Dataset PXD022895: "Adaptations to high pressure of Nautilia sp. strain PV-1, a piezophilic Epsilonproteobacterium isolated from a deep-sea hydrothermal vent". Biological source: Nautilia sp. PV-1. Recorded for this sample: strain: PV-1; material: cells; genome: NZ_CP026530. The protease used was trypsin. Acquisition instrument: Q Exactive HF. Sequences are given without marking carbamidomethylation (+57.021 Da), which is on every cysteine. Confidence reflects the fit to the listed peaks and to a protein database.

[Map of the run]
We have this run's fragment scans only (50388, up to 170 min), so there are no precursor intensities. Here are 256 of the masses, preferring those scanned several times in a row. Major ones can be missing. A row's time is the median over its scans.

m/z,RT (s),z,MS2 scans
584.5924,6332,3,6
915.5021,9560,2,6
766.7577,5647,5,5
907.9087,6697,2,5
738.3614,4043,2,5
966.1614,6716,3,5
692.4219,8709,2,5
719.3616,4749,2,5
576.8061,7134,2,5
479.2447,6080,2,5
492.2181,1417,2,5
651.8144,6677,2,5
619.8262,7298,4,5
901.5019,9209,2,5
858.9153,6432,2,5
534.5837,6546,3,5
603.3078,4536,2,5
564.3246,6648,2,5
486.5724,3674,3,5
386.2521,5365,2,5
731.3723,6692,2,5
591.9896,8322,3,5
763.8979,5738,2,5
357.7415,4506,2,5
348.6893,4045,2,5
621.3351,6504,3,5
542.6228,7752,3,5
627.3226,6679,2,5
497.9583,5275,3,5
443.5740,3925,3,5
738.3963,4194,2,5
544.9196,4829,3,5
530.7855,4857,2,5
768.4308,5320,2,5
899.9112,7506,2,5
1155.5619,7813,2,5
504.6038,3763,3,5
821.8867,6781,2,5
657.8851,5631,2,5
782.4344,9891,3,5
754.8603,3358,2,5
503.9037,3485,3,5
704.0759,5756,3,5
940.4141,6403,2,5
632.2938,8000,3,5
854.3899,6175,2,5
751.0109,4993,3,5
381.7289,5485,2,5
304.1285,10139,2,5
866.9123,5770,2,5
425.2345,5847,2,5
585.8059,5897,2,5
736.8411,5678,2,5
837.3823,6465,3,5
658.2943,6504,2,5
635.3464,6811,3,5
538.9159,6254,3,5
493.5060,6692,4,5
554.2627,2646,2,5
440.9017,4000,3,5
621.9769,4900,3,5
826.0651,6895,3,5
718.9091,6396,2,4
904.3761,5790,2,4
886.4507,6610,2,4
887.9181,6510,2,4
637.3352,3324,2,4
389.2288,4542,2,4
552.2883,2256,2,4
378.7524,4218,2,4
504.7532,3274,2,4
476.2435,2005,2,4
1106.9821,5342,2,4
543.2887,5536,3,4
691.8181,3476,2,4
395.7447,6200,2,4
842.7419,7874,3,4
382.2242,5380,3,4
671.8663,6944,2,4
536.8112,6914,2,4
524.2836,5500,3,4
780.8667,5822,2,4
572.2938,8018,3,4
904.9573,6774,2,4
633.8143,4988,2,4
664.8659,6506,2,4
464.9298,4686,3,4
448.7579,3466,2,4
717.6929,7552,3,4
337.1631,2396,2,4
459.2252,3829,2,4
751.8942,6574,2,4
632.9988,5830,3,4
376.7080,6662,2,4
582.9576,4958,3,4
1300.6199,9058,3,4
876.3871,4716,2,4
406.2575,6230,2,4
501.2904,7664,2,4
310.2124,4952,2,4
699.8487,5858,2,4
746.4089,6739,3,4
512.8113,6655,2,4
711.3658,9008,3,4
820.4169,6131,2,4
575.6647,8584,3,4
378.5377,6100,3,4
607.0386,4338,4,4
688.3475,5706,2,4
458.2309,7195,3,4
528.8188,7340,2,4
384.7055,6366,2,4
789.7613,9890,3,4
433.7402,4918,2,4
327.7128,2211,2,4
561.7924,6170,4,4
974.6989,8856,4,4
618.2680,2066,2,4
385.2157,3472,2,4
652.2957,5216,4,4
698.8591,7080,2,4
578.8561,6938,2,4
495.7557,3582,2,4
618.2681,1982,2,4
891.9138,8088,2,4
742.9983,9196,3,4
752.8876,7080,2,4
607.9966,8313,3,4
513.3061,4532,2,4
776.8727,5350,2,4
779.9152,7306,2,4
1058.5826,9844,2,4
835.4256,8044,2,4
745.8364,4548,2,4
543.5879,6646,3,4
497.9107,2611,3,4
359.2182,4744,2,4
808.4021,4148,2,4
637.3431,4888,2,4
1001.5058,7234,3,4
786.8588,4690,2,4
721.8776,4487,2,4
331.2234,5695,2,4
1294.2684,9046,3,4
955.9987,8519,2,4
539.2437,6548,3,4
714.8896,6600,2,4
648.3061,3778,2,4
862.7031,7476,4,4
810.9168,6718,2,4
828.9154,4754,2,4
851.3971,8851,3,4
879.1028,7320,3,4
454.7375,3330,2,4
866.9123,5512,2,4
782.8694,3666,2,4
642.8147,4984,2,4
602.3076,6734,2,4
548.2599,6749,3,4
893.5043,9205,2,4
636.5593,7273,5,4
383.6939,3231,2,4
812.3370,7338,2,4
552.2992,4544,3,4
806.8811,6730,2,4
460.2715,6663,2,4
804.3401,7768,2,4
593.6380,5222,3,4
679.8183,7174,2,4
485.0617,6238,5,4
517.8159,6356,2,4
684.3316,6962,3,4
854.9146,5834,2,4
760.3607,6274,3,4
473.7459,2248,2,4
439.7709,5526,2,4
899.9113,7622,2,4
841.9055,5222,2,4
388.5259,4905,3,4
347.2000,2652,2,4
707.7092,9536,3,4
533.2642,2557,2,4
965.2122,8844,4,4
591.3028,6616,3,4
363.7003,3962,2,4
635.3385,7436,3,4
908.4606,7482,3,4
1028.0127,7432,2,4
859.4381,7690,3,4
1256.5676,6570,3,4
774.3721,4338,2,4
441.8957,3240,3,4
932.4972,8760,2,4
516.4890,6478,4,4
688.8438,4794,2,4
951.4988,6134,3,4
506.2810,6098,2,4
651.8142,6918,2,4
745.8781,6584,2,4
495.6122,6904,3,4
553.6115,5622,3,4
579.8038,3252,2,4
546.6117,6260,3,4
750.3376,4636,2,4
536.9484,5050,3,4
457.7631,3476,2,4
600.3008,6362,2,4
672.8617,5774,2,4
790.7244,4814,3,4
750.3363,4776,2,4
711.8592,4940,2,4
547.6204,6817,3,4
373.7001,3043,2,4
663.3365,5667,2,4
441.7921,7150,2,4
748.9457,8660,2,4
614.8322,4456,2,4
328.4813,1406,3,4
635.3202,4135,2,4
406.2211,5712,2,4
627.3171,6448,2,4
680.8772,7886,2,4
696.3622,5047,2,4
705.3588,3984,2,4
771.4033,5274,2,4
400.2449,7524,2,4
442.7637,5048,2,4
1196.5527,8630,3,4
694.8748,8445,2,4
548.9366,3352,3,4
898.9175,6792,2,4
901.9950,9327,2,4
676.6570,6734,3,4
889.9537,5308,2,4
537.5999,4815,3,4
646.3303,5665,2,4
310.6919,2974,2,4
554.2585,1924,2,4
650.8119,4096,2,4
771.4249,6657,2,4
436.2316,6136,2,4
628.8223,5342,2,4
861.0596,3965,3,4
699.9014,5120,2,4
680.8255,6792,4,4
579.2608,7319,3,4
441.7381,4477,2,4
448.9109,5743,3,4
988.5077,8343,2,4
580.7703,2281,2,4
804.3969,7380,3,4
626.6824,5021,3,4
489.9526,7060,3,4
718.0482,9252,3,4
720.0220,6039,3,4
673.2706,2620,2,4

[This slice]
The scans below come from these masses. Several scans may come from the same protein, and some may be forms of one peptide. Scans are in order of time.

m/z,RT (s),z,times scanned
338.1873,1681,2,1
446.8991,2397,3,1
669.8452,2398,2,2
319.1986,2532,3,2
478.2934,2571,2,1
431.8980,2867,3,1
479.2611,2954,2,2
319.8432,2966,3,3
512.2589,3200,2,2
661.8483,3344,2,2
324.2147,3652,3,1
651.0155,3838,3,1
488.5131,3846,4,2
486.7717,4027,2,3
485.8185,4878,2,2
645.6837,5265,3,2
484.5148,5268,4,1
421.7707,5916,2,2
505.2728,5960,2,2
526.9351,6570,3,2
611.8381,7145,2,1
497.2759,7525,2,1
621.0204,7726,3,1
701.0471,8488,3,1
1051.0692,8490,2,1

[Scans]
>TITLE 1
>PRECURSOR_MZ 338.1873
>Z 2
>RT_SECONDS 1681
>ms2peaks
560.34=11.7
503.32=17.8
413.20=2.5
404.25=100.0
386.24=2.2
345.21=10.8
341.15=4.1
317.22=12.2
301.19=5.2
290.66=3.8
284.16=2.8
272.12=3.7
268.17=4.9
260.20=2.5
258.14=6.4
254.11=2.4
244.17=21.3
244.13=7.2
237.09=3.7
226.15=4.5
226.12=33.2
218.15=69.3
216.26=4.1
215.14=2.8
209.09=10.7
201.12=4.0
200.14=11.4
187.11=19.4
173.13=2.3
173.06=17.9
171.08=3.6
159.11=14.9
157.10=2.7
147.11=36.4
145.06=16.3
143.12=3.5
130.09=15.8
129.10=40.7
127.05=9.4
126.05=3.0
Best match: DGVSVAK 0.99
From: Chaperonin GroEL (groEL, B9L698, Nautilia profundicola)
Ions assigned: 147.11 is y(1), 218.15 is y(2), 317.22 is y(3), 404.25 is y(4), 503.32 is y(5), 560.34 is y(6), 173.06 is b(2), 272.12 is b(3), 129.10 is y(1)-H2O, 130.09 is y(1)-NH3, 200.14 is y(2)-H2O, 201.12 is y(2)-NH3, 386.24 is y(4)-H2O, 254.11 is b(3)-H2O, 341.15 is b(4)-H2O, 145.06 is a(2), 244.13 is a(3), 157.10 is int. GV, 159.11 is int. VS-CO, 187.11 is int. VS, 258.14 is int. SVA

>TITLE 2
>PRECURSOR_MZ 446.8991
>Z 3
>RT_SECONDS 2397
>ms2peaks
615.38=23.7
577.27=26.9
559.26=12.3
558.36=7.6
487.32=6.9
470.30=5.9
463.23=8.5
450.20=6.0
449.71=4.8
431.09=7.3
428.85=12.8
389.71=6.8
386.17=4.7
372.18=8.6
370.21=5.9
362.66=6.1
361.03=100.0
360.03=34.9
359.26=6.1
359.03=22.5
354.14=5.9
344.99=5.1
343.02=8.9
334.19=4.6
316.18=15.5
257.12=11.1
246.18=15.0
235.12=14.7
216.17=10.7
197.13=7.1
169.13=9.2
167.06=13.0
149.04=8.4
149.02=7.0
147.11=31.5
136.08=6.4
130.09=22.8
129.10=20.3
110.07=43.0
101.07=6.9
Best match: HPVENM[Oxidation]GAQLVK 0.99
From: Chaperonin GroEL (groEL, B9L698, Nautilia profundicola)
Ions assigned: 147.11 is y(1), 246.18 is y(2), 359.26 is y(3), 487.32 is y(4), 558.36 is y(5), 615.38 is y(6), 235.12 is b(2), 334.19 is b(3), 463.23 is b(4), 577.27 is b(5), 362.66 is b(6)²⁺, 129.10 is y(1)-H2O, 130.09 is y(1)-NH3, 470.30 is y(4)-NH3, 316.18 is b(3)-H2O, 559.26 is b(5)-H2O, 354.14 is b(6)-NH3²⁺, 169.13 is int. PV-CO, 197.13 is int. PV, 257.12 is int. GAQ, 370.21 is int. GAQL, 101.07 is imm. Q, 110.07 is imm. H

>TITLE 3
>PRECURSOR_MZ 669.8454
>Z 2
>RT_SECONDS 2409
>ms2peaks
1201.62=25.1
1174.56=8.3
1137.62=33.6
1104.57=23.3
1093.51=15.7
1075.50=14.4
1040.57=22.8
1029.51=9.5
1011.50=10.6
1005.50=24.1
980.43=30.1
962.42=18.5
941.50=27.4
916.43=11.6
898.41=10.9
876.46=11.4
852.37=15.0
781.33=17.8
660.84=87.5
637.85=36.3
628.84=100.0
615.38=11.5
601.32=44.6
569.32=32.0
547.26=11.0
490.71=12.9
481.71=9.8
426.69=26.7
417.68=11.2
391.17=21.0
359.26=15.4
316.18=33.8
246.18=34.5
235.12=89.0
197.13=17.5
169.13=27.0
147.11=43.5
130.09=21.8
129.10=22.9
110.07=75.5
Same neutral mass as scan 2, in a different charge state and at about the same time. Recurring here: scan 2's b(2), y(1), y(2), y(3) and y(6).
Best match: HPVENM[Oxidation]GAQLVK 0.99
From: Chaperonin GroEL (groEL, B9L698, Nautilia profundicola)
Ions assigned: 147.11 is y(1), 246.18 is y(2), 359.26 is y(3), 615.38 is y(6), 876.46 is y(8), 1005.50 is y(9), 1104.57 is y(10), 1201.62 is y(11), 601.32 is y(11)²⁺, 235.12 is b(2), 781.33 is b(7), 391.17 is b(7)²⁺, 852.37 is b(8), 426.69 is b(8)²⁺, 980.43 is b(9), 490.71 is b(9)²⁺, 1093.51 is b(10), 547.26 is b(10)²⁺, 129.10 is y(1)-H2O, 130.09 is y(1)-NH3, 941.50 is y(9)-CH4SO, 1040.57 is y(10)-CH4SO, 1137.62 is y(11)-CH4SO, 569.32 is y(11)-CH4SO²⁺, 316.18 is b(3)-H2O, 417.68 is b(8)-H2O²⁺, 916.43 is b(9)-CH4SO, 962.42 is b(9)-H2O, 481.71 is b(9)-H2O²⁺, 1029.51 is b(10)-CH4SO, 1075.50 is b(10)-H2O, 1174.56 is b(11)-H2O, 637.85 is precursor-CH4SO²⁺, 660.84 is precursor-H2O²⁺, 169.13 is int. PV-CO, 197.13 is int. PV, 110.07 is imm. H

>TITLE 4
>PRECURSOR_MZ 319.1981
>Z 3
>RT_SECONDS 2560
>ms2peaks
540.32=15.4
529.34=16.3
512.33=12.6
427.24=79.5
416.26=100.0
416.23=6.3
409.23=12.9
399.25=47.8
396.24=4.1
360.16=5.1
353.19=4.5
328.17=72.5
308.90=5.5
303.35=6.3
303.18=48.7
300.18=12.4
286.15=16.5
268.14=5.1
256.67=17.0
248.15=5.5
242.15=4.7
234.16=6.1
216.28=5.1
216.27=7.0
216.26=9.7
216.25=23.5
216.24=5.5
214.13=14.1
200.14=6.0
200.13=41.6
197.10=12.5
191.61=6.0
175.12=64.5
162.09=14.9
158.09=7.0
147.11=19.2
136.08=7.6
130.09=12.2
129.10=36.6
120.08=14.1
Best match: GRNVLLQR 0.99
From: Chaperonin GroEL (groEL, B9L698, Nautilia profundicola)
Ions assigned: 175.12 is y(1), 303.18 is y(2), 416.26 is y(3), 529.34 is y(4), 248.15 is y(6)³⁺, 214.13 is b(2), 328.17 is b(3), 427.24 is b(4), 540.32 is b(5), 158.09 is y(1)-NH3, 286.15 is y(2)-NH3, 197.10 is b(2)-NH3, 409.23 is b(4)-H2O, 300.18 is a(3), 399.25 is a(4), 512.33 is a(5), 242.15 is int. LQ

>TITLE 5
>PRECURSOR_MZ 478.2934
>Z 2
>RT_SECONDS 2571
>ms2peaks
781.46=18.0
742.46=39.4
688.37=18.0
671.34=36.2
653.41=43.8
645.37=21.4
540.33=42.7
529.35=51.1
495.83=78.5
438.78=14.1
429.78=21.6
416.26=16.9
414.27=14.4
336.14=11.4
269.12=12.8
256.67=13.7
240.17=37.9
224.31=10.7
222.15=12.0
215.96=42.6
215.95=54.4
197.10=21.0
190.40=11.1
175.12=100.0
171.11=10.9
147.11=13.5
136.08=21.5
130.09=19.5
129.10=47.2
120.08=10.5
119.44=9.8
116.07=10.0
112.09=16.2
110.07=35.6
The same neutral mass as scan 4, in a different charge state and at about the same time. Shared peaks include that scan's b(5), y(1), y(3) and y(4).
Best match: GRNVLLQR 0.98
From: Chaperonin GroEL (groEL, B9L698, Nautilia profundicola)
Ions assigned: 175.12 is y(1), 416.26 is y(3), 529.35 is y(4), 742.46 is y(6), 540.33 is b(5), 653.41 is b(6), 781.46 is b(7), 197.10 is b(2)-NH3, 112.09 is imm. R-NH3

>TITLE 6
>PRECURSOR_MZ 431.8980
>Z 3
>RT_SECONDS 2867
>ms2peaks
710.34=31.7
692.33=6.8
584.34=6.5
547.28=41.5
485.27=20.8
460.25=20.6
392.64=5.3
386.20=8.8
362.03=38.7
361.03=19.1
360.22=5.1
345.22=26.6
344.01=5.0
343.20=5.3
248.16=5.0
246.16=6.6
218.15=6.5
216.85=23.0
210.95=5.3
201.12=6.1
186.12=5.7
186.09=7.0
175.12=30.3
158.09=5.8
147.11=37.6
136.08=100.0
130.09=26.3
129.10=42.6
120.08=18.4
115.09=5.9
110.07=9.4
Best match: AAKDVVYSDVAR 0.99
From: Chaperonin GroEL (groEL, B9L698, Nautilia profundicola)
Ions assigned: 175.12 is y(1), 246.16 is y(2), 345.22 is y(3), 460.25 is y(4), 547.28 is y(5), 710.34 is y(6), 386.20 is b(4), 485.27 is b(5), 584.34 is b(6), 158.09 is y(1)-NH3, 692.33 is y(6)-H2O, 115.09 is a(2), 343.20 is int. KDV, 136.08 is imm. Y

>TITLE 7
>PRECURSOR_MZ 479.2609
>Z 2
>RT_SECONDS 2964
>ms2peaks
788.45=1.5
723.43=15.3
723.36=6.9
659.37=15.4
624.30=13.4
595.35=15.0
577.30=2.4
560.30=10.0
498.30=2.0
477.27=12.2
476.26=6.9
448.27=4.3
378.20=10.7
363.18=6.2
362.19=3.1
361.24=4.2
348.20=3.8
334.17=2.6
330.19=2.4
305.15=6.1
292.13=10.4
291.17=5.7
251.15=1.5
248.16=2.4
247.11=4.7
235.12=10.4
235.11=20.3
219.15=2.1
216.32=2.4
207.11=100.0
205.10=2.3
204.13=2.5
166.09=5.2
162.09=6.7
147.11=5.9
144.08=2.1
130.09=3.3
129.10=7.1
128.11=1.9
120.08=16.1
Best match: SFGAPHITK 0.99
From: Chaperonin GroEL (groEL, B9L698, Nautilia profundicola)
Ions assigned: 147.11 is y(1), 248.16 is y(2), 361.24 is y(3), 498.30 is y(4), 595.35 is y(5), 235.11 is b(2), 292.13 is b(3), 129.10 is y(1)-H2O, 130.09 is y(1)-NH3, 207.11 is a(2), 205.10 is int. FG, 235.12 is int. PH, 251.15 is int. HI, 348.20 is int. PHI, 363.18 is int. GAPH, 120.08 is imm. F
Probably mixed in: SFVM[Oxidation]VSSGK (2+), giving 204.13 is y(2), 291.17 is y(3), 334.17 is b(3), 378.20 is y(4), 477.27 is y(5), 624.30 is y(6)

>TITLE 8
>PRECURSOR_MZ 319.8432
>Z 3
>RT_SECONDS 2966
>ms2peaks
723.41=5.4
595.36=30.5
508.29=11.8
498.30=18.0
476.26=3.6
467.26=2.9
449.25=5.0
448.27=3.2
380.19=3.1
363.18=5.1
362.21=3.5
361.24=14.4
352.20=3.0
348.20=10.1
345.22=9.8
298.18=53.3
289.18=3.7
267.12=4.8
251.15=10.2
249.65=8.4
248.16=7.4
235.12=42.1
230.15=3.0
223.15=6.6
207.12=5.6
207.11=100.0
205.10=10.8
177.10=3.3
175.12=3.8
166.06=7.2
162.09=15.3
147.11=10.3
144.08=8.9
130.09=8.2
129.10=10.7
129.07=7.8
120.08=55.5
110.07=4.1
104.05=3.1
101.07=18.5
The same neutral mass as scan 7, at another charge and at about the same time. Shared peaks include that scan's y(1), y(2), y(3), y(4) and y(5).
Best match: SFGAPHITK 0.99
From: Chaperonin GroEL (groEL, B9L698, Nautilia profundicola)
Ions assigned: 147.11 is y(1), 248.16 is y(2), 361.24 is y(3), 498.30 is y(4), 249.65 is y(4)²⁺, 595.36 is y(5), 298.18 is y(5)²⁺, 723.41 is y(7), 362.21 is y(7)²⁺, 129.10 is y(1)-H2O, 130.09 is y(1)-NH3, 230.15 is y(2)-H2O, 289.18 is y(5)-H2O²⁺, 207.11 is a(2), 101.07 is int. GA-CO, 129.07 is int. GA, 177.10 is int. FG-CO, 205.10 is int. FG, 207.12 is int. PH-CO, 223.15 is int. HI-CO, 235.12 is int. PH, 251.15 is int. HI, 348.20 is int. PHI, 352.20 is int. HIT, 363.18 is int. GAPH, 449.25 is int. PHIT, 110.07 is imm. H, 120.08 is imm. F

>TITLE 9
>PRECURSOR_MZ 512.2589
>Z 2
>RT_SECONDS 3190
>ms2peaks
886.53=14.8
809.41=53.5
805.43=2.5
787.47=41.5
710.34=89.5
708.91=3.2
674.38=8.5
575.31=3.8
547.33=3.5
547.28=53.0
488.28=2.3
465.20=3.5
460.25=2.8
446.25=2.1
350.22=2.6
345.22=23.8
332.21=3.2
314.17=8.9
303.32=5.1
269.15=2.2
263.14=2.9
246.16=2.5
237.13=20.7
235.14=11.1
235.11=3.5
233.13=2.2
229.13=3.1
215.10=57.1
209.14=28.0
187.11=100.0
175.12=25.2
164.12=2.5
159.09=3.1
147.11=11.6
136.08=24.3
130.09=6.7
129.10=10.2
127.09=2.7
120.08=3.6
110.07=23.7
Against scan 6, this peptide measures about 270.17 Da lighter. Recurring here: that scan's y(1), y(2), y(3), y(4), y(5) and y(6). Moved by the same mass: scan 6's b(5) to 215.10 (b(2) here), b(6) to 314.17 (b(3) here).
Best match: DVVYSDVAR 0.99
From: Chaperonin GroEL (groEL, B9L698, Nautilia profundicola)
Ions assigned: 175.12 is y(1), 246.16 is y(2), 345.22 is y(3), 460.25 is y(4), 547.28 is y(5), 710.34 is y(6), 809.41 is y(7), 215.10 is b(2), 314.17 is b(3), 229.13 is y(2)-NH3, 187.11 is a(2), 235.14 is int. VY-CO, 263.14 is int. VY, 465.20 is int. VYSD, 136.08 is imm. Y

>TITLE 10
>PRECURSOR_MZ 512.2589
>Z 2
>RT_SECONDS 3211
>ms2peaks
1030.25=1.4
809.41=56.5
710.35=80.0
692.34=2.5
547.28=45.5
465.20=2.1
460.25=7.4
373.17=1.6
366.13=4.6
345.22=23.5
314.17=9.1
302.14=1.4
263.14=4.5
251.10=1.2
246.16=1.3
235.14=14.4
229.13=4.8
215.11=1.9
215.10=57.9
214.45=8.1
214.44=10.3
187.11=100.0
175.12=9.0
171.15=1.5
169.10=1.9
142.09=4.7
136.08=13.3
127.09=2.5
The same precursor as scan 9 and at about the same time. Recurring here: that scan's b(3), y(1), y(2), y(3), y(4), y(5), y(6) and y(7).
Best match: DVVYSDVAR 0.99
From: Chaperonin GroEL (groEL, B9L698, Nautilia profundicola)
Ions assigned: 175.12 is y(1), 246.16 is y(2), 345.22 is y(3), 460.25 is y(4), 547.28 is y(5), 710.35 is y(6), 809.41 is y(7), 215.10 is b(2), 314.17 is b(3), 229.13 is y(2)-NH3, 692.34 is y(6)-H2O, 187.11 is a(2), 235.14 is int. VY-CO, 251.10 is int. YS, 263.14 is int. VY, 302.14 is int. SDV, 366.13 is int. YSD, 373.17 is int. SDVA, 465.20 is int. VYSD, 136.08 is imm. Y

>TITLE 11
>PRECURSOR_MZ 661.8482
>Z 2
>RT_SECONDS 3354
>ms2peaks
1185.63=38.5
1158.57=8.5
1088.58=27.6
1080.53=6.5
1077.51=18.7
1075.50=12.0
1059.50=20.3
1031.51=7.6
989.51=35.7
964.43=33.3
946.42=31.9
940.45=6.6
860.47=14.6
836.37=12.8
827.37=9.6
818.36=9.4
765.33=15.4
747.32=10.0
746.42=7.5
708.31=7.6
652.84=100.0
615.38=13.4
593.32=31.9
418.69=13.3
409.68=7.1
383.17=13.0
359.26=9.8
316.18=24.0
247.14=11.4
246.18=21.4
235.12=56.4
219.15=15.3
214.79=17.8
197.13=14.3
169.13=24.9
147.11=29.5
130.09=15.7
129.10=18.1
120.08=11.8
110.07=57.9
Relative to scan 2, this peptide measures about 15.99 Da lighter. Shared peaks include scan 2's b(2), y(1), y(2), y(3) and y(6).
Best match: HPVENMGAQLVK 0.99
From: Chaperonin GroEL (groEL, B9L698, Nautilia profundicola)
Ions assigned: 147.11 is y(1), 246.18 is y(2), 359.26 is y(3), 615.38 is y(6), 746.42 is y(7), 860.47 is y(8), 989.51 is y(9), 1088.58 is y(10), 1185.63 is y(11), 593.32 is y(11)²⁺, 235.12 is b(2), 708.31 is b(6), 765.33 is b(7), 383.17 is b(7)²⁺, 836.37 is b(8), 418.69 is b(8)²⁺, 964.43 is b(9), 1077.51 is b(10), 129.10 is y(1)-H2O, 130.09 is y(1)-NH3, 316.18 is b(3)-H2O, 747.32 is b(7)-H2O, 818.36 is b(8)-H2O, 409.68 is b(8)-H2O²⁺, 946.42 is b(9)-H2O, 1059.50 is b(10)-H2O, 1158.57 is b(11)-H2O, 652.84 is precursor-H2O²⁺, 169.13 is int. PV-CO, 197.13 is int. PV, 110.07 is imm. H

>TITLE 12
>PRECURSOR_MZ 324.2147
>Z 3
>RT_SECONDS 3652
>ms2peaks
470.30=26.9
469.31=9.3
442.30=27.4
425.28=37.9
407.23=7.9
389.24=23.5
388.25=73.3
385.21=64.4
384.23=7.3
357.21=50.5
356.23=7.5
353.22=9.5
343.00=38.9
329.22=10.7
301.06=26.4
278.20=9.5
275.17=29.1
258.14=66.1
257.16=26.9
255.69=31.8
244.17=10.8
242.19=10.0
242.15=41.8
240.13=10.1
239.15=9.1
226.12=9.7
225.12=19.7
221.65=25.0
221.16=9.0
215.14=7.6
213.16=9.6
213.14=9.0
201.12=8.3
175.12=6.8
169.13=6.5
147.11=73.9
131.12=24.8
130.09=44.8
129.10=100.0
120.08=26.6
Best match: IKDLILQK 0.70; KLDLLLQK 0.20
The fragments do not clearly separate these candidates.
Ions assigned under the best match: 147.11 is y(1), 275.17 is y(2), 388.25 is y(3), 242.19 is b(2), 357.21 is b(3), 470.30 is b(4), 129.10 is y(1)-H2O, 130.09 is y(1)-NH3, 257.16 is y(2)-H2O, 258.14 is y(2)-NH3, 329.22 is a(3), 442.30 is a(4)

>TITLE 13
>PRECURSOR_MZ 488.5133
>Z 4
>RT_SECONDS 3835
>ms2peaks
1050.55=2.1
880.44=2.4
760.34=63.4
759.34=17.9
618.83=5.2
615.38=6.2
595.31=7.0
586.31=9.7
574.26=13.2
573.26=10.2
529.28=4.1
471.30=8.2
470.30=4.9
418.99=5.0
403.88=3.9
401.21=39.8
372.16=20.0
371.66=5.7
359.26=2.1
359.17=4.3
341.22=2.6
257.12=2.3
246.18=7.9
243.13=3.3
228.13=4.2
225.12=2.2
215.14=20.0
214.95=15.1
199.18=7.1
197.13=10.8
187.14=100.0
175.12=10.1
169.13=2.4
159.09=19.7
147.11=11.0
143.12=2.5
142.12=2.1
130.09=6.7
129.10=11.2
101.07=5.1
Compared with scan 3, the neutral mass is about 612.35 Da heavier. Shared peaks include that scan's y(1), y(2), y(3) and y(6).
Best match: EIELKHPVENM[Oxidation]GAQLVK 0.90
From: Chaperonin GroEL (groEL, B9L698, Nautilia profundicola)
Ions assigned: 147.11 is y(1), 246.18 is y(2), 359.26 is y(3), 615.38 is y(6), 243.13 is b(2), 595.31 is b(10)²⁺, 129.10 is y(1)-H2O, 130.09 is y(1)-NH3, 470.30 is y(4)-NH3, 225.12 is b(2)-H2O, 529.28 is b(9)-H2O²⁺, 586.31 is b(10)-H2O²⁺, 215.14 is a(2), 101.07 is imm. Q

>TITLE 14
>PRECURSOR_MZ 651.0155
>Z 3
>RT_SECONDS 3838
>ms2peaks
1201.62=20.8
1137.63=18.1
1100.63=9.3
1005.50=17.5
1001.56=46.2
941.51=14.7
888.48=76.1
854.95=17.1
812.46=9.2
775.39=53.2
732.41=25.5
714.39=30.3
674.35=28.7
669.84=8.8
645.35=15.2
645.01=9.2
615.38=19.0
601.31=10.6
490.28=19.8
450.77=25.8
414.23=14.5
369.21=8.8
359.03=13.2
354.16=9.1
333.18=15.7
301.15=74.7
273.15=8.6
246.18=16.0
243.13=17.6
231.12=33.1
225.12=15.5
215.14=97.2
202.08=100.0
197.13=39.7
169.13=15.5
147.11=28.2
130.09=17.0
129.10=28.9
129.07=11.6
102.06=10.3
The same neutral mass as scan 13, in a different charge state and at about the same time. The peaks in common include scan 13's b(2), y(1), y(2) and y(6).
Best match: EIELKHPVENM[Oxidation]GAQLVK 0.90
From: Chaperonin GroEL (groEL, B9L698, Nautilia profundicola)
Ions assigned: 147.11 is y(1), 246.18 is y(2), 615.38 is y(6), 1005.50 is y(9), 1201.62 is y(11), 601.31 is y(11)²⁺, 669.84 is y(12)²⁺, 854.95 is y(15)²⁺, 243.13 is b(2), 129.10 is y(1)-H2O, 130.09 is y(1)-NH3, 812.46 is y(8)-CH4SO, 941.51 is y(9)-CH4SO, 1137.63 is y(11)-CH4SO, 225.12 is b(2)-H2O, 354.16 is b(3)-H2O, 732.41 is b(6)-H2O, 102.06 is a(1), 215.14 is a(2), 645.01 is precursor-H2O³⁺, 645.35 is precursor-H2O³⁺ isotope
Probably mixed in: SNVILTGNAVGEK (2+), giving 202.08 is b(2), 301.15 is b(3), 333.18 is y(3), 414.23 is b(4), 674.35 is y(7), 775.39 is y(8), 888.48 is y(9), 1001.56 is y(10), 1100.63 is y(11)

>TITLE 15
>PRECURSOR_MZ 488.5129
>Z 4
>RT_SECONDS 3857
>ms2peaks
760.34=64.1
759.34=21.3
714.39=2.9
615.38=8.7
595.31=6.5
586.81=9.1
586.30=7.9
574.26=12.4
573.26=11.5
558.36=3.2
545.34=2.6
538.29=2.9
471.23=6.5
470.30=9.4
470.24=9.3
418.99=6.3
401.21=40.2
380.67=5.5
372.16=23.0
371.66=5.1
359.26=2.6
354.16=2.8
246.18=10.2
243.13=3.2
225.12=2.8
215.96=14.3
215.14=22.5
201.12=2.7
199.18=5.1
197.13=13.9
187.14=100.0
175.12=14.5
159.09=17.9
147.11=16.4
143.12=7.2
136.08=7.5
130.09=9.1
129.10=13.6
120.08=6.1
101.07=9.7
The same precursor as scan 13 and at about the same time. The peaks in common include scan 13's b(2), b(10)²⁺, y(1), y(2), y(3) and y(6).
Best match: EIELKHPVENM[Oxidation]GAQLVK 0.99
From: Chaperonin GroEL (groEL, B9L698, Nautilia profundicola)
Ions assigned: 147.11 is y(1), 246.18 is y(2), 359.26 is y(3), 558.36 is y(5), 615.38 is y(6), 243.13 is b(2), 538.29 is b(9)²⁺, 595.31 is b(10)²⁺, 129.10 is y(1)-H2O, 130.09 is y(1)-NH3, 470.30 is y(4)-NH3, 225.12 is b(2)-H2O, 354.16 is b(3)-H2O, 586.30 is b(10)-H2O²⁺, 215.14 is a(2), 101.07 is imm. Q, 586.81 is b(10)-H2O²⁺ isotope

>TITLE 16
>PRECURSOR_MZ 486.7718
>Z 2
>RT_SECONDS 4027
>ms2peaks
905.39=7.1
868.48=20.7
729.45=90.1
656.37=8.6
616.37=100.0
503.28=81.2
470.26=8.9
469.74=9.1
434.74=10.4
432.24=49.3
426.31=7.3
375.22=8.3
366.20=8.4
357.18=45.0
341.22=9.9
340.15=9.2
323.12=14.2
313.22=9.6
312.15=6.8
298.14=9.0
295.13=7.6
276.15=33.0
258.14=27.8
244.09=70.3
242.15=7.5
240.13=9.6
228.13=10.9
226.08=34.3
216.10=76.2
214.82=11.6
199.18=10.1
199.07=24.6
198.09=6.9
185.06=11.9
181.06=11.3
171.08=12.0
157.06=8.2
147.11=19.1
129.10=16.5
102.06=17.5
Best match: NELLAGVEK 0.99
From: Chaperonin GroEL (groEL, B9L698, Nautilia profundicola)
Ions assigned: 147.11 is y(1), 276.15 is y(2), 375.22 is y(3), 432.24 is y(4), 503.28 is y(5), 616.37 is y(6), 729.45 is y(7), 244.09 is b(2), 357.18 is b(3), 470.26 is b(4), 129.10 is y(1)-H2O, 258.14 is y(2)-H2O, 226.08 is b(2)-H2O, 340.15 is b(3)-NH3, 216.10 is a(2), 228.13 is int. AGV, 242.15 is int. LAG, 341.22 is int. LAGV, 102.06 is imm. E

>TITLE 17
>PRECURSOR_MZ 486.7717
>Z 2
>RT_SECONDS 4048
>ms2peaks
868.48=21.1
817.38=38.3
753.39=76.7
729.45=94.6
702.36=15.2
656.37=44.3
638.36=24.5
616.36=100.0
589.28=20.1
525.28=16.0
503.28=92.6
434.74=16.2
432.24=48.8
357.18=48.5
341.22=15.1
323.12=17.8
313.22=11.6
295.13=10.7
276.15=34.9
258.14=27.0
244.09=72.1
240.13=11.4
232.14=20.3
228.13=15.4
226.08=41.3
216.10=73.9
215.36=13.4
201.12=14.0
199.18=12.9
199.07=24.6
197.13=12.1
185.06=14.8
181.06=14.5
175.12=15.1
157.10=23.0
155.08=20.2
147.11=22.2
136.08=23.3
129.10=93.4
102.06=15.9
Same precursor as scan 16 and at about the same time. Recurring here: scan 16's b(2), b(3), y(1), y(2), y(4), y(5), y(6) and y(7).
Best match: NELLAGVEK 0.99
From: Chaperonin GroEL (groEL, B9L698, Nautilia profundicola)
Ions assigned: 147.11 is y(1), 276.15 is y(2), 432.24 is y(4), 503.28 is y(5), 616.36 is y(6), 729.45 is y(7), 244.09 is b(2), 357.18 is b(3), 129.10 is y(1)-H2O, 258.14 is y(2)-H2O, 226.08 is b(2)-H2O, 216.10 is a(2), 157.10 is int. GV, 228.13 is int. AGV, 341.22 is int. LAGV, 102.06 is imm. E

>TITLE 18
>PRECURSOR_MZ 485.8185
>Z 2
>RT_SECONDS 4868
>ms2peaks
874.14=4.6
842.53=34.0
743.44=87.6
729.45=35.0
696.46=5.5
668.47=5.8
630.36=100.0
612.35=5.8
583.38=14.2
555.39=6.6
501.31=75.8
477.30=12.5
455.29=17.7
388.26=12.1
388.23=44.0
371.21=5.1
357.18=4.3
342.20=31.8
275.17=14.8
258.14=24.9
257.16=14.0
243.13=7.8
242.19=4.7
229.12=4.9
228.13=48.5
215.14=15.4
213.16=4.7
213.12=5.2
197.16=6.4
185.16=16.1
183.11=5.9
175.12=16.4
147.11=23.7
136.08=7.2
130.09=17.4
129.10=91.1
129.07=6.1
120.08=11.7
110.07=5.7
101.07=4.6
Best match: KLDLLLQK 0.80; IKDLILQK 0.20
The fragments do not clearly separate these candidates.
From: Uncharacterized protein (NAMH_0385, B9L849, Nautilia profundicola), if the peptide is right
Ions assigned under the best match: 147.11 is y(1), 275.17 is y(2), 388.26 is y(3), 729.45 is y(6), 842.53 is y(7), 242.19 is b(2), 583.38 is b(5), 696.46 is b(6), 129.10 is y(1)-H2O, 130.09 is y(1)-NH3, 257.16 is y(2)-H2O, 258.14 is y(2)-NH3, 555.39 is a(5), 668.47 is a(6), 477.30 is precursor-NH3²⁺, 342.20 is int. LDL, 455.29 is int. LDLL, 101.07 is imm. Q

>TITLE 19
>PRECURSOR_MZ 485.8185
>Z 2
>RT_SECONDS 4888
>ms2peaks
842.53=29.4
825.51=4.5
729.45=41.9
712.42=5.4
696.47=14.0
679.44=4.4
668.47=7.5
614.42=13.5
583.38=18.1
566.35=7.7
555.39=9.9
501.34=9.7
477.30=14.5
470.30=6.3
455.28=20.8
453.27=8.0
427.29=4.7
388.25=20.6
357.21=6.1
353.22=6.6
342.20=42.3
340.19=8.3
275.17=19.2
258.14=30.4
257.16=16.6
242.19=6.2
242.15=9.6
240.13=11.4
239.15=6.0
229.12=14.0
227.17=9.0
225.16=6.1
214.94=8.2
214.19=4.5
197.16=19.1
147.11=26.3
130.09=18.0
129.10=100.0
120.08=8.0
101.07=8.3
Best match: KLDLLLQK 0.95
From: Uncharacterized protein (NAMH_0385, B9L849, Nautilia profundicola)
Ions assigned: 147.11 is y(1), 275.17 is y(2), 388.25 is y(3), 501.34 is y(4), 614.42 is y(5), 729.45 is y(6), 842.53 is y(7), 242.19 is b(2), 357.21 is b(3), 470.30 is b(4), 583.38 is b(5), 696.47 is b(6), 129.10 is y(1)-H2O, 130.09 is y(1)-NH3, 257.16 is y(2)-H2O, 258.14 is y(2)-NH3, 712.42 is y(6)-NH3, 825.51 is y(7)-NH3, 225.16 is b(2)-NH3, 340.19 is b(3)-NH3, 453.27 is b(4)-NH3, 566.35 is b(5)-NH3, 679.44 is b(6)-NH3, 214.19 is a(2), 555.39 is a(5), 668.47 is a(6), 477.30 is precursor-NH3²⁺, 227.17 is int. LL, 229.12 is int. LD, 242.15 is int. LQ, 342.20 is int. LDL, 455.28 is int. LDLL, 101.07 is imm. Q

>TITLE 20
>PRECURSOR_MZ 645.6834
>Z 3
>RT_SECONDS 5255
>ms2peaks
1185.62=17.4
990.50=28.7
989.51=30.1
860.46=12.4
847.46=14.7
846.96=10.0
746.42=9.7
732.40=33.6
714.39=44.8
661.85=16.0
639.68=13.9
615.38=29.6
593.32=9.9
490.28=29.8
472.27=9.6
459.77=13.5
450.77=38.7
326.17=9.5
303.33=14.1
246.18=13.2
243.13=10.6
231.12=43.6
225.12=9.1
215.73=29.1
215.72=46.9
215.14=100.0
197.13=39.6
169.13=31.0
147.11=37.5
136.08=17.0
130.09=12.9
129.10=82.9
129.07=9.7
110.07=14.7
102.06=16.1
Against scan 15, the neutral mass is about 15.99 Da lighter. Shared peaks include scan 15's b(2), y(1), y(2) and y(6).
Best match: EIELKHPVENMGAQLVK 0.99
From: Chaperonin GroEL (groEL, B9L698, Nautilia profundicola)
Ions assigned: 147.11 is y(1), 246.18 is y(2), 615.38 is y(6), 746.42 is y(7), 860.46 is y(8), 989.51 is y(9), 1185.62 is y(11), 593.32 is y(11)²⁺, 661.85 is y(12)²⁺, 846.96 is y(15)²⁺, 243.13 is b(2), 847.46 is b(7), 129.10 is y(1)-H2O, 130.09 is y(1)-NH3, 225.12 is b(2)-H2O, 732.40 is b(6)-H2O, 102.06 is a(1), 215.14 is a(2), 639.68 is precursor-H2O³⁺, 129.07 is int. GA, 169.13 is int. PV-CO, 197.13 is int. PV, 326.17 is int. PVE, 110.07 is imm. H

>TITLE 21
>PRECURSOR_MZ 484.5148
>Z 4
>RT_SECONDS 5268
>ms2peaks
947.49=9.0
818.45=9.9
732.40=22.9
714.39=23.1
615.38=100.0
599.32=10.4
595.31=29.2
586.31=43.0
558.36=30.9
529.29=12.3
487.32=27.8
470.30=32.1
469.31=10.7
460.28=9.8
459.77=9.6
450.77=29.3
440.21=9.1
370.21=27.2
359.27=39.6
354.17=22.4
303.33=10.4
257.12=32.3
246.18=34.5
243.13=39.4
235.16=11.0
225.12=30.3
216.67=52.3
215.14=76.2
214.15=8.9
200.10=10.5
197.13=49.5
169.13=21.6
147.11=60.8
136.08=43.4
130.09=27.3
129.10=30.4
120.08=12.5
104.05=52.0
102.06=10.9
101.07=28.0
The same neutral mass as scan 20, at another charge and at about the same time. The peaks in common include scan 20's b(2), y(1), y(2) and y(6).
Best match: EIELKHPVENMGAQLVK 0.99
From: Chaperonin GroEL (groEL, B9L698, Nautilia profundicola)
Ions assigned: 147.11 is y(1), 246.18 is y(2), 359.27 is y(3), 487.32 is y(4), 558.36 is y(5), 615.38 is y(6), 243.13 is b(2), 595.31 is b(10)²⁺, 129.10 is y(1)-H2O, 130.09 is y(1)-NH3, 469.31 is y(4)-H2O, 470.30 is y(4)-NH3, 225.12 is b(2)-H2O, 354.17 is b(3)-H2O, 732.40 is b(6)-H2O, 529.29 is b(9)-H2O²⁺, 586.31 is b(10)-H2O²⁺, 102.06 is a(1), 215.14 is a(2), 169.13 is int. PV-CO, 197.13 is int. PV, 200.10 is int. AQ, 257.12 is int. GAQ, 370.21 is int. GAQL, 440.21 is int. PVEN, 101.07 is imm. Q, 104.05 is imm. M

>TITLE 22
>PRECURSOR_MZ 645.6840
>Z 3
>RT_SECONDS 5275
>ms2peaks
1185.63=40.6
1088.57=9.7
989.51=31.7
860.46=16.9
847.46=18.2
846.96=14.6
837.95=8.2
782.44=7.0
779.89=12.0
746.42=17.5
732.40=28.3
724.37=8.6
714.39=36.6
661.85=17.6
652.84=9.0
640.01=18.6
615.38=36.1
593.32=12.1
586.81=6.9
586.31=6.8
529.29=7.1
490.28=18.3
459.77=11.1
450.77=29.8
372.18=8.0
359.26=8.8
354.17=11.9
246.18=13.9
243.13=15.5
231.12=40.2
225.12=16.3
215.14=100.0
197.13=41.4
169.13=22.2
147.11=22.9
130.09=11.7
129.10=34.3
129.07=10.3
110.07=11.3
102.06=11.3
The same neutral mass as scan 21, in a different charge state and at about the same time. The peaks in common include that scan's b(2), y(1), y(2), y(3) and y(6).
Best match: EIELKHPVENMGAQLVK 0.99
From: Chaperonin GroEL (groEL, B9L698, Nautilia profundicola)
Ions assigned: 147.11 is y(1), 246.18 is y(2), 359.26 is y(3), 615.38 is y(6), 746.42 is y(7), 860.46 is y(8), 989.51 is y(9), 1088.57 is y(10), 1185.63 is y(11), 593.32 is y(11)²⁺, 661.85 is y(12)²⁺, 782.44 is y(14)²⁺, 846.96 is y(15)²⁺, 243.13 is b(2), 372.18 is b(3), 847.46 is b(7), 129.10 is y(1)-H2O, 130.09 is y(1)-NH3, 652.84 is y(12)-H2O²⁺, 837.95 is y(15)-H2O²⁺, 225.12 is b(2)-H2O, 354.17 is b(3)-H2O, 732.40 is b(6)-H2O, 529.29 is b(9)-H2O²⁺, 586.31 is b(10)-H2O²⁺, 779.89 is b(14)-H2O²⁺, 102.06 is a(1), 215.14 is a(2), 640.01 is precursor-NH3³⁺, 129.07 is int. GA, 169.13 is int. PV-CO, 197.13 is int. PV, 110.07 is imm. H, 586.81 is b(10)-H2O²⁺ isotope

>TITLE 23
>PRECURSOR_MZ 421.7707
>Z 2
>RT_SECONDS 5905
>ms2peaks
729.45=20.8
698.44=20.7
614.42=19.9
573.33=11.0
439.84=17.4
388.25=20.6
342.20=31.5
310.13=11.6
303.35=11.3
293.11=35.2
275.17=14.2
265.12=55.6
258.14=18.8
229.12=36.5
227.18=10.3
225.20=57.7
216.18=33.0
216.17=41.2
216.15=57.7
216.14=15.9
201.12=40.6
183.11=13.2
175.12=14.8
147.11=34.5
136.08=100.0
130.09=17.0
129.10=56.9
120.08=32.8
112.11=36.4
Against scan 19, the neutral mass is about 128.10 Da lighter. The peaks in common include scan 19's y(1), y(2), y(3), y(5) and y(6). Moved by the same mass: that scan's b(3) to 229.12 (b(2) here), b(4) to 342.20 (b(3) here).
Best match: LDLLLQK 0.99
From: Uncharacterized protein (NAMH_0385, B9L849, Nautilia profundicola)
Ions assigned: 147.11 is y(1), 275.17 is y(2), 388.25 is y(3), 614.42 is y(5), 729.45 is y(6), 229.12 is b(2), 342.20 is b(3), 129.10 is y(1)-H2O, 130.09 is y(1)-NH3, 258.14 is y(2)-NH3, 201.12 is a(2)

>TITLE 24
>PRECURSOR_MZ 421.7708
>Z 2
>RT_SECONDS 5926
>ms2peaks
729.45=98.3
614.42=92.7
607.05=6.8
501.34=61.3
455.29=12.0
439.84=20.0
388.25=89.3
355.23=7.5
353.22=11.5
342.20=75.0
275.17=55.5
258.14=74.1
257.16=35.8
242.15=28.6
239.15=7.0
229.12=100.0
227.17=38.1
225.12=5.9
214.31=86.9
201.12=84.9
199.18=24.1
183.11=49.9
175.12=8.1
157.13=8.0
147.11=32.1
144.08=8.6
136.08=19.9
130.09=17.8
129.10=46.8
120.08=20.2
The same precursor as scan 23 and at about the same time. The peaks in common include scan 23's b(2), b(3), y(1), y(2), y(3), y(5) and y(6).
Best match: LDLLLQK 0.99
From: Uncharacterized protein (NAMH_0385, B9L849, Nautilia profundicola)
Ions assigned: 147.11 is y(1), 275.17 is y(2), 388.25 is y(3), 501.34 is y(4), 614.42 is y(5), 729.45 is y(6), 229.12 is b(2), 342.20 is b(3), 455.29 is b(4), 129.10 is y(1)-H2O, 130.09 is y(1)-NH3, 257.16 is y(2)-H2O, 258.14 is y(2)-NH3, 201.12 is a(2), 199.18 is int. LL-CO, 227.17 is int. LL, 242.15 is int. LQ, 355.23 is int. LLQ

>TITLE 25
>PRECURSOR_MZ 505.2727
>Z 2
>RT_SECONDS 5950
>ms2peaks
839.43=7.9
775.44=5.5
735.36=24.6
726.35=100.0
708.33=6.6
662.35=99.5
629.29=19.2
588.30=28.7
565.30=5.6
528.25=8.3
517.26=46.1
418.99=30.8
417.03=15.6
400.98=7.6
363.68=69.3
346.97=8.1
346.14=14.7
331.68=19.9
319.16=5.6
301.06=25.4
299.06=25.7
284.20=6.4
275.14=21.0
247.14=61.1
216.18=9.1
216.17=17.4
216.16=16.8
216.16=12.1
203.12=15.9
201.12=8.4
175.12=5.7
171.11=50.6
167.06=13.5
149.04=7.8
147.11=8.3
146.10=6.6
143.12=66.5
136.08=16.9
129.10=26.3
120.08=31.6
Best match: GLLPTM[Oxidation]FSK 0.99
From: Cobyrinic Acid a,c-diamide synthase (NAMH_0315, B9L7Y0, Nautilia profundicola)
Ions assigned: 147.11 is y(1), 528.25 is y(4), 629.29 is y(5), 726.35 is y(6), 363.68 is y(6)²⁺, 839.43 is y(7), 171.11 is b(2), 284.20 is b(3), 129.10 is y(1)-H2O, 565.30 is y(5)-CH4SO, 662.35 is y(6)-CH4SO, 708.33 is y(6)-H2O, 331.68 is y(6)-CH4SO²⁺, 775.44 is y(7)-CH4SO, 143.12 is a(2), 346.14 is int. PTM[Oxidation], 120.08 is imm. F

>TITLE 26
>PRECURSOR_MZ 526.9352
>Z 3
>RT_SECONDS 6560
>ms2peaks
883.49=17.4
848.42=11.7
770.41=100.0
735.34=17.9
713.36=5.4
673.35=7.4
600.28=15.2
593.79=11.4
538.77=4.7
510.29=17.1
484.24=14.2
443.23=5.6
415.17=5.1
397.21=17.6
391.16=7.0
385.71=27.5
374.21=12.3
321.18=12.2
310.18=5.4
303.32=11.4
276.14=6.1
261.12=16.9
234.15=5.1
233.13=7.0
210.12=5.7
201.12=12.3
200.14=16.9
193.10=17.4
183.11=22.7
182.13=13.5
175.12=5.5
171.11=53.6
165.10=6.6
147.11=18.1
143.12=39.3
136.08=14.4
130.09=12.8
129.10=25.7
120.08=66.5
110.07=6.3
Best match: QVFQDLINHYSSK 0.99
From: Cobyrinic Acid a,c-diamide synthase (NAMH_0315, B9L7Y0, Nautilia profundicola)
Ions assigned: 147.11 is y(1), 234.15 is y(2), 321.18 is y(3), 484.24 is y(4), 735.34 is y(6), 848.42 is y(7), 538.77 is y(9)²⁺, 129.10 is y(1)-H2O, 130.09 is y(1)-NH3, 593.79 is y(10)-H2O²⁺, 210.12 is b(2)-H2O, 600.28 is b(5)-H2O, 713.36 is b(6)-H2O, 200.14 is a(2), 391.16 is int. FQD, 415.17 is int. NHY, 110.07 is imm. H, 120.08 is imm. F, 136.08 is imm. Y

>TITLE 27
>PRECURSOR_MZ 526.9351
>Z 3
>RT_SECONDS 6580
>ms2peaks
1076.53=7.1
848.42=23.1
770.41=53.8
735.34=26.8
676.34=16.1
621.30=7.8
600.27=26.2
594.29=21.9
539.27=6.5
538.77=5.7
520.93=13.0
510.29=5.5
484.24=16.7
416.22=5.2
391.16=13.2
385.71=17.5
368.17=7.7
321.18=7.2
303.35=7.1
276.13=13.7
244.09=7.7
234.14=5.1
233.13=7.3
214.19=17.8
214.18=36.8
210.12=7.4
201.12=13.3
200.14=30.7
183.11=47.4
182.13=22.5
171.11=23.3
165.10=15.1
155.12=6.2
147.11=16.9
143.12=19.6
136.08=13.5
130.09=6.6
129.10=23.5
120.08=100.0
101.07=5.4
The same precursor as scan 26 and at about the same time. Shared peaks include that scan's y(1), y(2), y(3), y(4), y(6), y(7) and y(9)²⁺.
Best match: QVFQDLINHYSSK 0.99
From: Cobyrinic Acid a,c-diamide synthase (NAMH_0315, B9L7Y0, Nautilia profundicola)
Ions assigned: 147.11 is y(1), 234.14 is y(2), 321.18 is y(3), 484.24 is y(4), 621.30 is y(5), 735.34 is y(6), 368.17 is y(6)²⁺, 848.42 is y(7), 1076.53 is y(9), 538.77 is y(9)²⁺, 676.34 is y(11)²⁺, 129.10 is y(1)-H2O, 130.09 is y(1)-NH3, 594.29 is y(10)-NH3²⁺, 210.12 is b(2)-H2O, 600.27 is b(5)-H2O, 539.27 is b(9)-H2O²⁺, 101.07 is a(1), 200.14 is a(2), 520.93 is precursor-H2O³⁺, 244.09 is int. QD, 276.13 is int. FQ, 391.16 is int. FQD, 120.08 is imm. F, 136.08 is imm. Y

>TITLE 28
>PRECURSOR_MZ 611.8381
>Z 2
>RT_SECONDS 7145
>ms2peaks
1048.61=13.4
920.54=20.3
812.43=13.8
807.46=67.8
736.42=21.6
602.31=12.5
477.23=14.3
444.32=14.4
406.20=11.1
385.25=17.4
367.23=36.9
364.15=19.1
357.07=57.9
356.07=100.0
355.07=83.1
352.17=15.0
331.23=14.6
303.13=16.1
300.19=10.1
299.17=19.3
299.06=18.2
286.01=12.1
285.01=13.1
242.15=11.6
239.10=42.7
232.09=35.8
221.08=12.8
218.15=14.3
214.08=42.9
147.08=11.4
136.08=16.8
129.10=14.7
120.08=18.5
Best match: SSGALAYELLAK 0.99
From: Cobyrinic Acid a,c-diamide synthase (NAMH_0315, B9L7Y0, Nautilia profundicola)
Ions assigned: 218.15 is y(2), 331.23 is y(3), 444.32 is y(4), 736.42 is y(6), 807.46 is y(7), 920.54 is y(8), 1048.61 is y(10), 232.09 is b(3), 303.13 is b(4), 129.10 is y(1)-H2O, 214.08 is b(3)-H2O, 147.08 is a(2), 242.15 is int. GAL, 364.15 is int. AYE, 406.20 is int. YEL, 477.23 is int. LAYE, 136.08 is imm. Y

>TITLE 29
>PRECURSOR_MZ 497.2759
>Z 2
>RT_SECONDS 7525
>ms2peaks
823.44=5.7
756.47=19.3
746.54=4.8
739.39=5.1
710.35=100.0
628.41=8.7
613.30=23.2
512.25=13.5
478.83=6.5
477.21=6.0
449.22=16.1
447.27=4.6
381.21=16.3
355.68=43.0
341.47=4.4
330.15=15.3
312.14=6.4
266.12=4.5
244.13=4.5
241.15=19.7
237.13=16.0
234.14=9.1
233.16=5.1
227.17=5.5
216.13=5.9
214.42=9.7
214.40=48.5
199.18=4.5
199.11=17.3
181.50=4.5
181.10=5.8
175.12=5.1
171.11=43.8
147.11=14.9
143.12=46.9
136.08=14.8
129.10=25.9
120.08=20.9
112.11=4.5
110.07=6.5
Compared with scan 25, the neutral mass is about 15.99 Da lighter. The peaks in common include scan 25's b(2) and y(1). Moved by the same mass, divided by the ion's charge: that scan's y(4) to 512.25, y(5) to 613.30, y(6) to 710.35, y(6)²⁺ to 355.68, y(7) to 823.44.
Best match: GLLPTMFSK 0.99
From: Cobyrinic Acid a,c-diamide synthase (NAMH_0315, B9L7Y0, Nautilia profundicola)
Ions assigned: 147.11 is y(1), 234.14 is y(2), 381.21 is y(3), 512.25 is y(4), 613.30 is y(5), 710.35 is y(6), 355.68 is y(6)²⁺, 823.44 is y(7), 171.11 is b(2), 129.10 is y(1)-H2O, 216.13 is y(2)-H2O, 143.12 is a(2), 181.10 is int. PT-H2O, 199.11 is int. PT, 199.18 is int. LL-CO, 227.17 is int. LL, 312.14 is int. PTM-H2O, 330.15 is int. PTM, 477.21 is int. PTMF, 120.08 is imm. F

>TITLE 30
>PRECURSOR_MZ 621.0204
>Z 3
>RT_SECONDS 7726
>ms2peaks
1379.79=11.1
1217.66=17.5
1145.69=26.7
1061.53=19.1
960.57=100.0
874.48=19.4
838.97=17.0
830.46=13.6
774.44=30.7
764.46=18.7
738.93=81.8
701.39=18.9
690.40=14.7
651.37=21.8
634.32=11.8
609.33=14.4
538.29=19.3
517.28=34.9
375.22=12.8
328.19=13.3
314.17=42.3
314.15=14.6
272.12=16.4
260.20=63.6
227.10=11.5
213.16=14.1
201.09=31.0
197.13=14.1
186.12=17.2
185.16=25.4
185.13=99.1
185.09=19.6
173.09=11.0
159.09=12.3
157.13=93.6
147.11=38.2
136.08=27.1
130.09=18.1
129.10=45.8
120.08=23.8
Best match: LAEAPSFGKPVILYDIK 0.99
From: Cobyrinic Acid a,c-diamide synthase (NAMH_0315, B9L7Y0, Nautilia profundicola)
Ions assigned: 147.11 is y(1), 260.20 is y(2), 375.22 is y(3), 538.29 is y(4), 651.37 is y(5), 764.46 is y(6), 960.57 is y(8), 1145.69 is y(10), 1379.79 is y(12), 690.40 is y(12)²⁺, 738.93 is y(13)²⁺, 774.44 is y(14)²⁺, 838.97 is y(15)²⁺, 874.48 is y(16)²⁺, 185.13 is b(2), 314.17 is b(3), 129.10 is y(1)-H2O, 130.09 is y(1)-NH3, 830.46 is y(15)-NH3²⁺, 157.13 is a(2), 173.09 is int. AE-CO, 185.09 is int. PS, 185.16 is int. VI-CO, 186.12 is int. GK, 197.13 is int. PV, 201.09 is int. AE, 213.16 is int. VI, 272.12 is int. AEA, 517.28 is int. PSFGK, 701.39 is int. PVILYD, 120.08 is imm. F, 136.08 is imm. Y

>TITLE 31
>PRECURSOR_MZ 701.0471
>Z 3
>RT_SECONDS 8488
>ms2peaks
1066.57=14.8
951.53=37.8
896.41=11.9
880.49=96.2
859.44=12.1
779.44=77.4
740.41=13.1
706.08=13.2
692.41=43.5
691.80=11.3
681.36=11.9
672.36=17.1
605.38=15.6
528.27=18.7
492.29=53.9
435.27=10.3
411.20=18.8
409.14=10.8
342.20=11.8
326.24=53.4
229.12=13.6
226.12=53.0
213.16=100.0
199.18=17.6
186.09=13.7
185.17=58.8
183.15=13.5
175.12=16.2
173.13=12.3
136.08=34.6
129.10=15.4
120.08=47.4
Best match: VLLIDADPQANATSSLGFLR 0.99
From: Cobyrinic Acid a,c-diamide synthase (NAMH_0315, B9L7Y0, Nautilia profundicola)
Ions assigned: 175.12 is y(1), 435.27 is y(3), 492.29 is y(4), 605.38 is y(5), 692.41 is y(6), 779.44 is y(7), 880.49 is y(8), 951.53 is y(9), 681.36 is y(13)²⁺, 213.16 is b(2), 326.24 is b(3), 740.41 is b(7), 672.36 is y(13)-H2O²⁺, 185.17 is a(2), 186.09 is int. AN, 226.12 is int. PQ, 229.12 is int. ID, 342.20 is int. LID, 411.20 is int. PQAN, 120.08 is imm. F

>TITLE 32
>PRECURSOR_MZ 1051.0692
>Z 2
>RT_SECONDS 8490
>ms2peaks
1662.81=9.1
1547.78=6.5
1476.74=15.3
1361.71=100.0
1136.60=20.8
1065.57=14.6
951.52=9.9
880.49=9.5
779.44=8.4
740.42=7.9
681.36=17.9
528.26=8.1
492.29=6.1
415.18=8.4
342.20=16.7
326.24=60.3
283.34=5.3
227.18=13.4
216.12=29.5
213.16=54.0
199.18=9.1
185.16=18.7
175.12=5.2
The same neutral mass as scan 31, in a different charge state and at about the same time. Recurring here: that scan's b(3), b(7), y(1), y(4), y(7), y(8), y(9) and y(13)²⁺.
Best match: VLLIDADPQANATSSLGFLR 0.99
From: Cobyrinic Acid a,c-diamide synthase (NAMH_0315, B9L7Y0, Nautilia profundicola)
Ions assigned: 175.12 is y(1), 492.29 is y(4), 779.44 is y(7), 880.49 is y(8), 951.52 is y(9), 1065.57 is y(10), 1136.60 is y(11), 1361.71 is y(13), 681.36 is y(13)²⁺, 1476.74 is y(14), 1547.78 is y(15), 1662.81 is y(16), 213.16 is b(2), 326.24 is b(3), 740.42 is b(7), 185.16 is a(2), 199.18 is int. LL-CO, 227.18 is int. LL, 342.20 is int. LID, 415.18 is int. IDAD

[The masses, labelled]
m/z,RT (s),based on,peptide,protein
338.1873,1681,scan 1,DGVSVAK,groEL
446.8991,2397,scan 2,HPVENM[Oxidation]GAQLVK,groEL
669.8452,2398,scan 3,HPVENM[Oxidation]GAQLVK,groEL
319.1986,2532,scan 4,GRNVLLQR,groEL
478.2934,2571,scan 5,GRNVLLQR,groEL
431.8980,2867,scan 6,AAKDVVYSDVAR,groEL
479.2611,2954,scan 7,SFGAPHITK,groEL
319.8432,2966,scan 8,SFGAPHITK,groEL
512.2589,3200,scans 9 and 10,DVVYSDVAR,groEL
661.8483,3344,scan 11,HPVENMGAQLVK,groEL
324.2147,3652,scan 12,IKDLILQK (uncertain),-
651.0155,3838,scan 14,EIELKHPVENM[Oxidation]GAQLVK,groEL
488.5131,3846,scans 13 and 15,EIELKHPVENM[Oxidation]GAQLVK,groEL
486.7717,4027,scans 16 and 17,NELLAGVEK,groEL
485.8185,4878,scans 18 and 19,KLDLLLQK,Uncharacterized protein (B9L849)
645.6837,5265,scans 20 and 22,EIELKHPVENMGAQLVK,groEL
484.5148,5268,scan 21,EIELKHPVENMGAQLVK,groEL
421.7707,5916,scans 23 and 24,LDLLLQK,Uncharacterized protein (B9L849)
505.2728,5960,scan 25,GLLPTM[Oxidation]FSK,"Cobyrinic Acid a,c-diamide synthase (B9L7Y0)"
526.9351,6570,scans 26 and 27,QVFQDLINHYSSK,"Cobyrinic Acid a,c-diamide synthase (B9L7Y0)"
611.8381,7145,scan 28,SSGALAYELLAK,"Cobyrinic Acid a,c-diamide synthase (B9L7Y0)"
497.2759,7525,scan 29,GLLPTMFSK,"Cobyrinic Acid a,c-diamide synthase (B9L7Y0)"
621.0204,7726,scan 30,LAEAPSFGKPVILYDIK,"Cobyrinic Acid a,c-diamide synthase (B9L7Y0)"
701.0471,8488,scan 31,VLLIDADPQANATSSLGFLR,"Cobyrinic Acid a,c-diamide synthase (B9L7Y0)"
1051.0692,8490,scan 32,VLLIDADPQANATSSLGFLR,"Cobyrinic Acid a,c-diamide synthase (B9L7Y0)"

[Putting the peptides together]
- Scans 1, 2, 3, 4, 5, 6, 7, 8, 9, 10, 11, 13, 14, 15, 16, 17, 20, 21 and 22: 8 peptides of Chaperonin GroEL (groEL, B9L698, Nautilia profundicola). These scans cover residues 2-22 and 35-75 of its 545 residues.
- Scans 19, 23 and 24: 2 peptides of Uncharacterized protein (NAMH_0385, B9L849, Nautilia profundicola). These scans cover residues 25-32 of its 195 residues. Scan 18 may belong here too.
- Scans 25, 26, 27, 28, 29, 30, 31 and 32: 5 peptides of Cobyrinic Acid a,c-diamide synthase (NAMH_0315, B9L7Y0, Nautilia profundicola). These scans cover residues 34-53, 180-188, 195-207 and 226-254 of its 262 residues.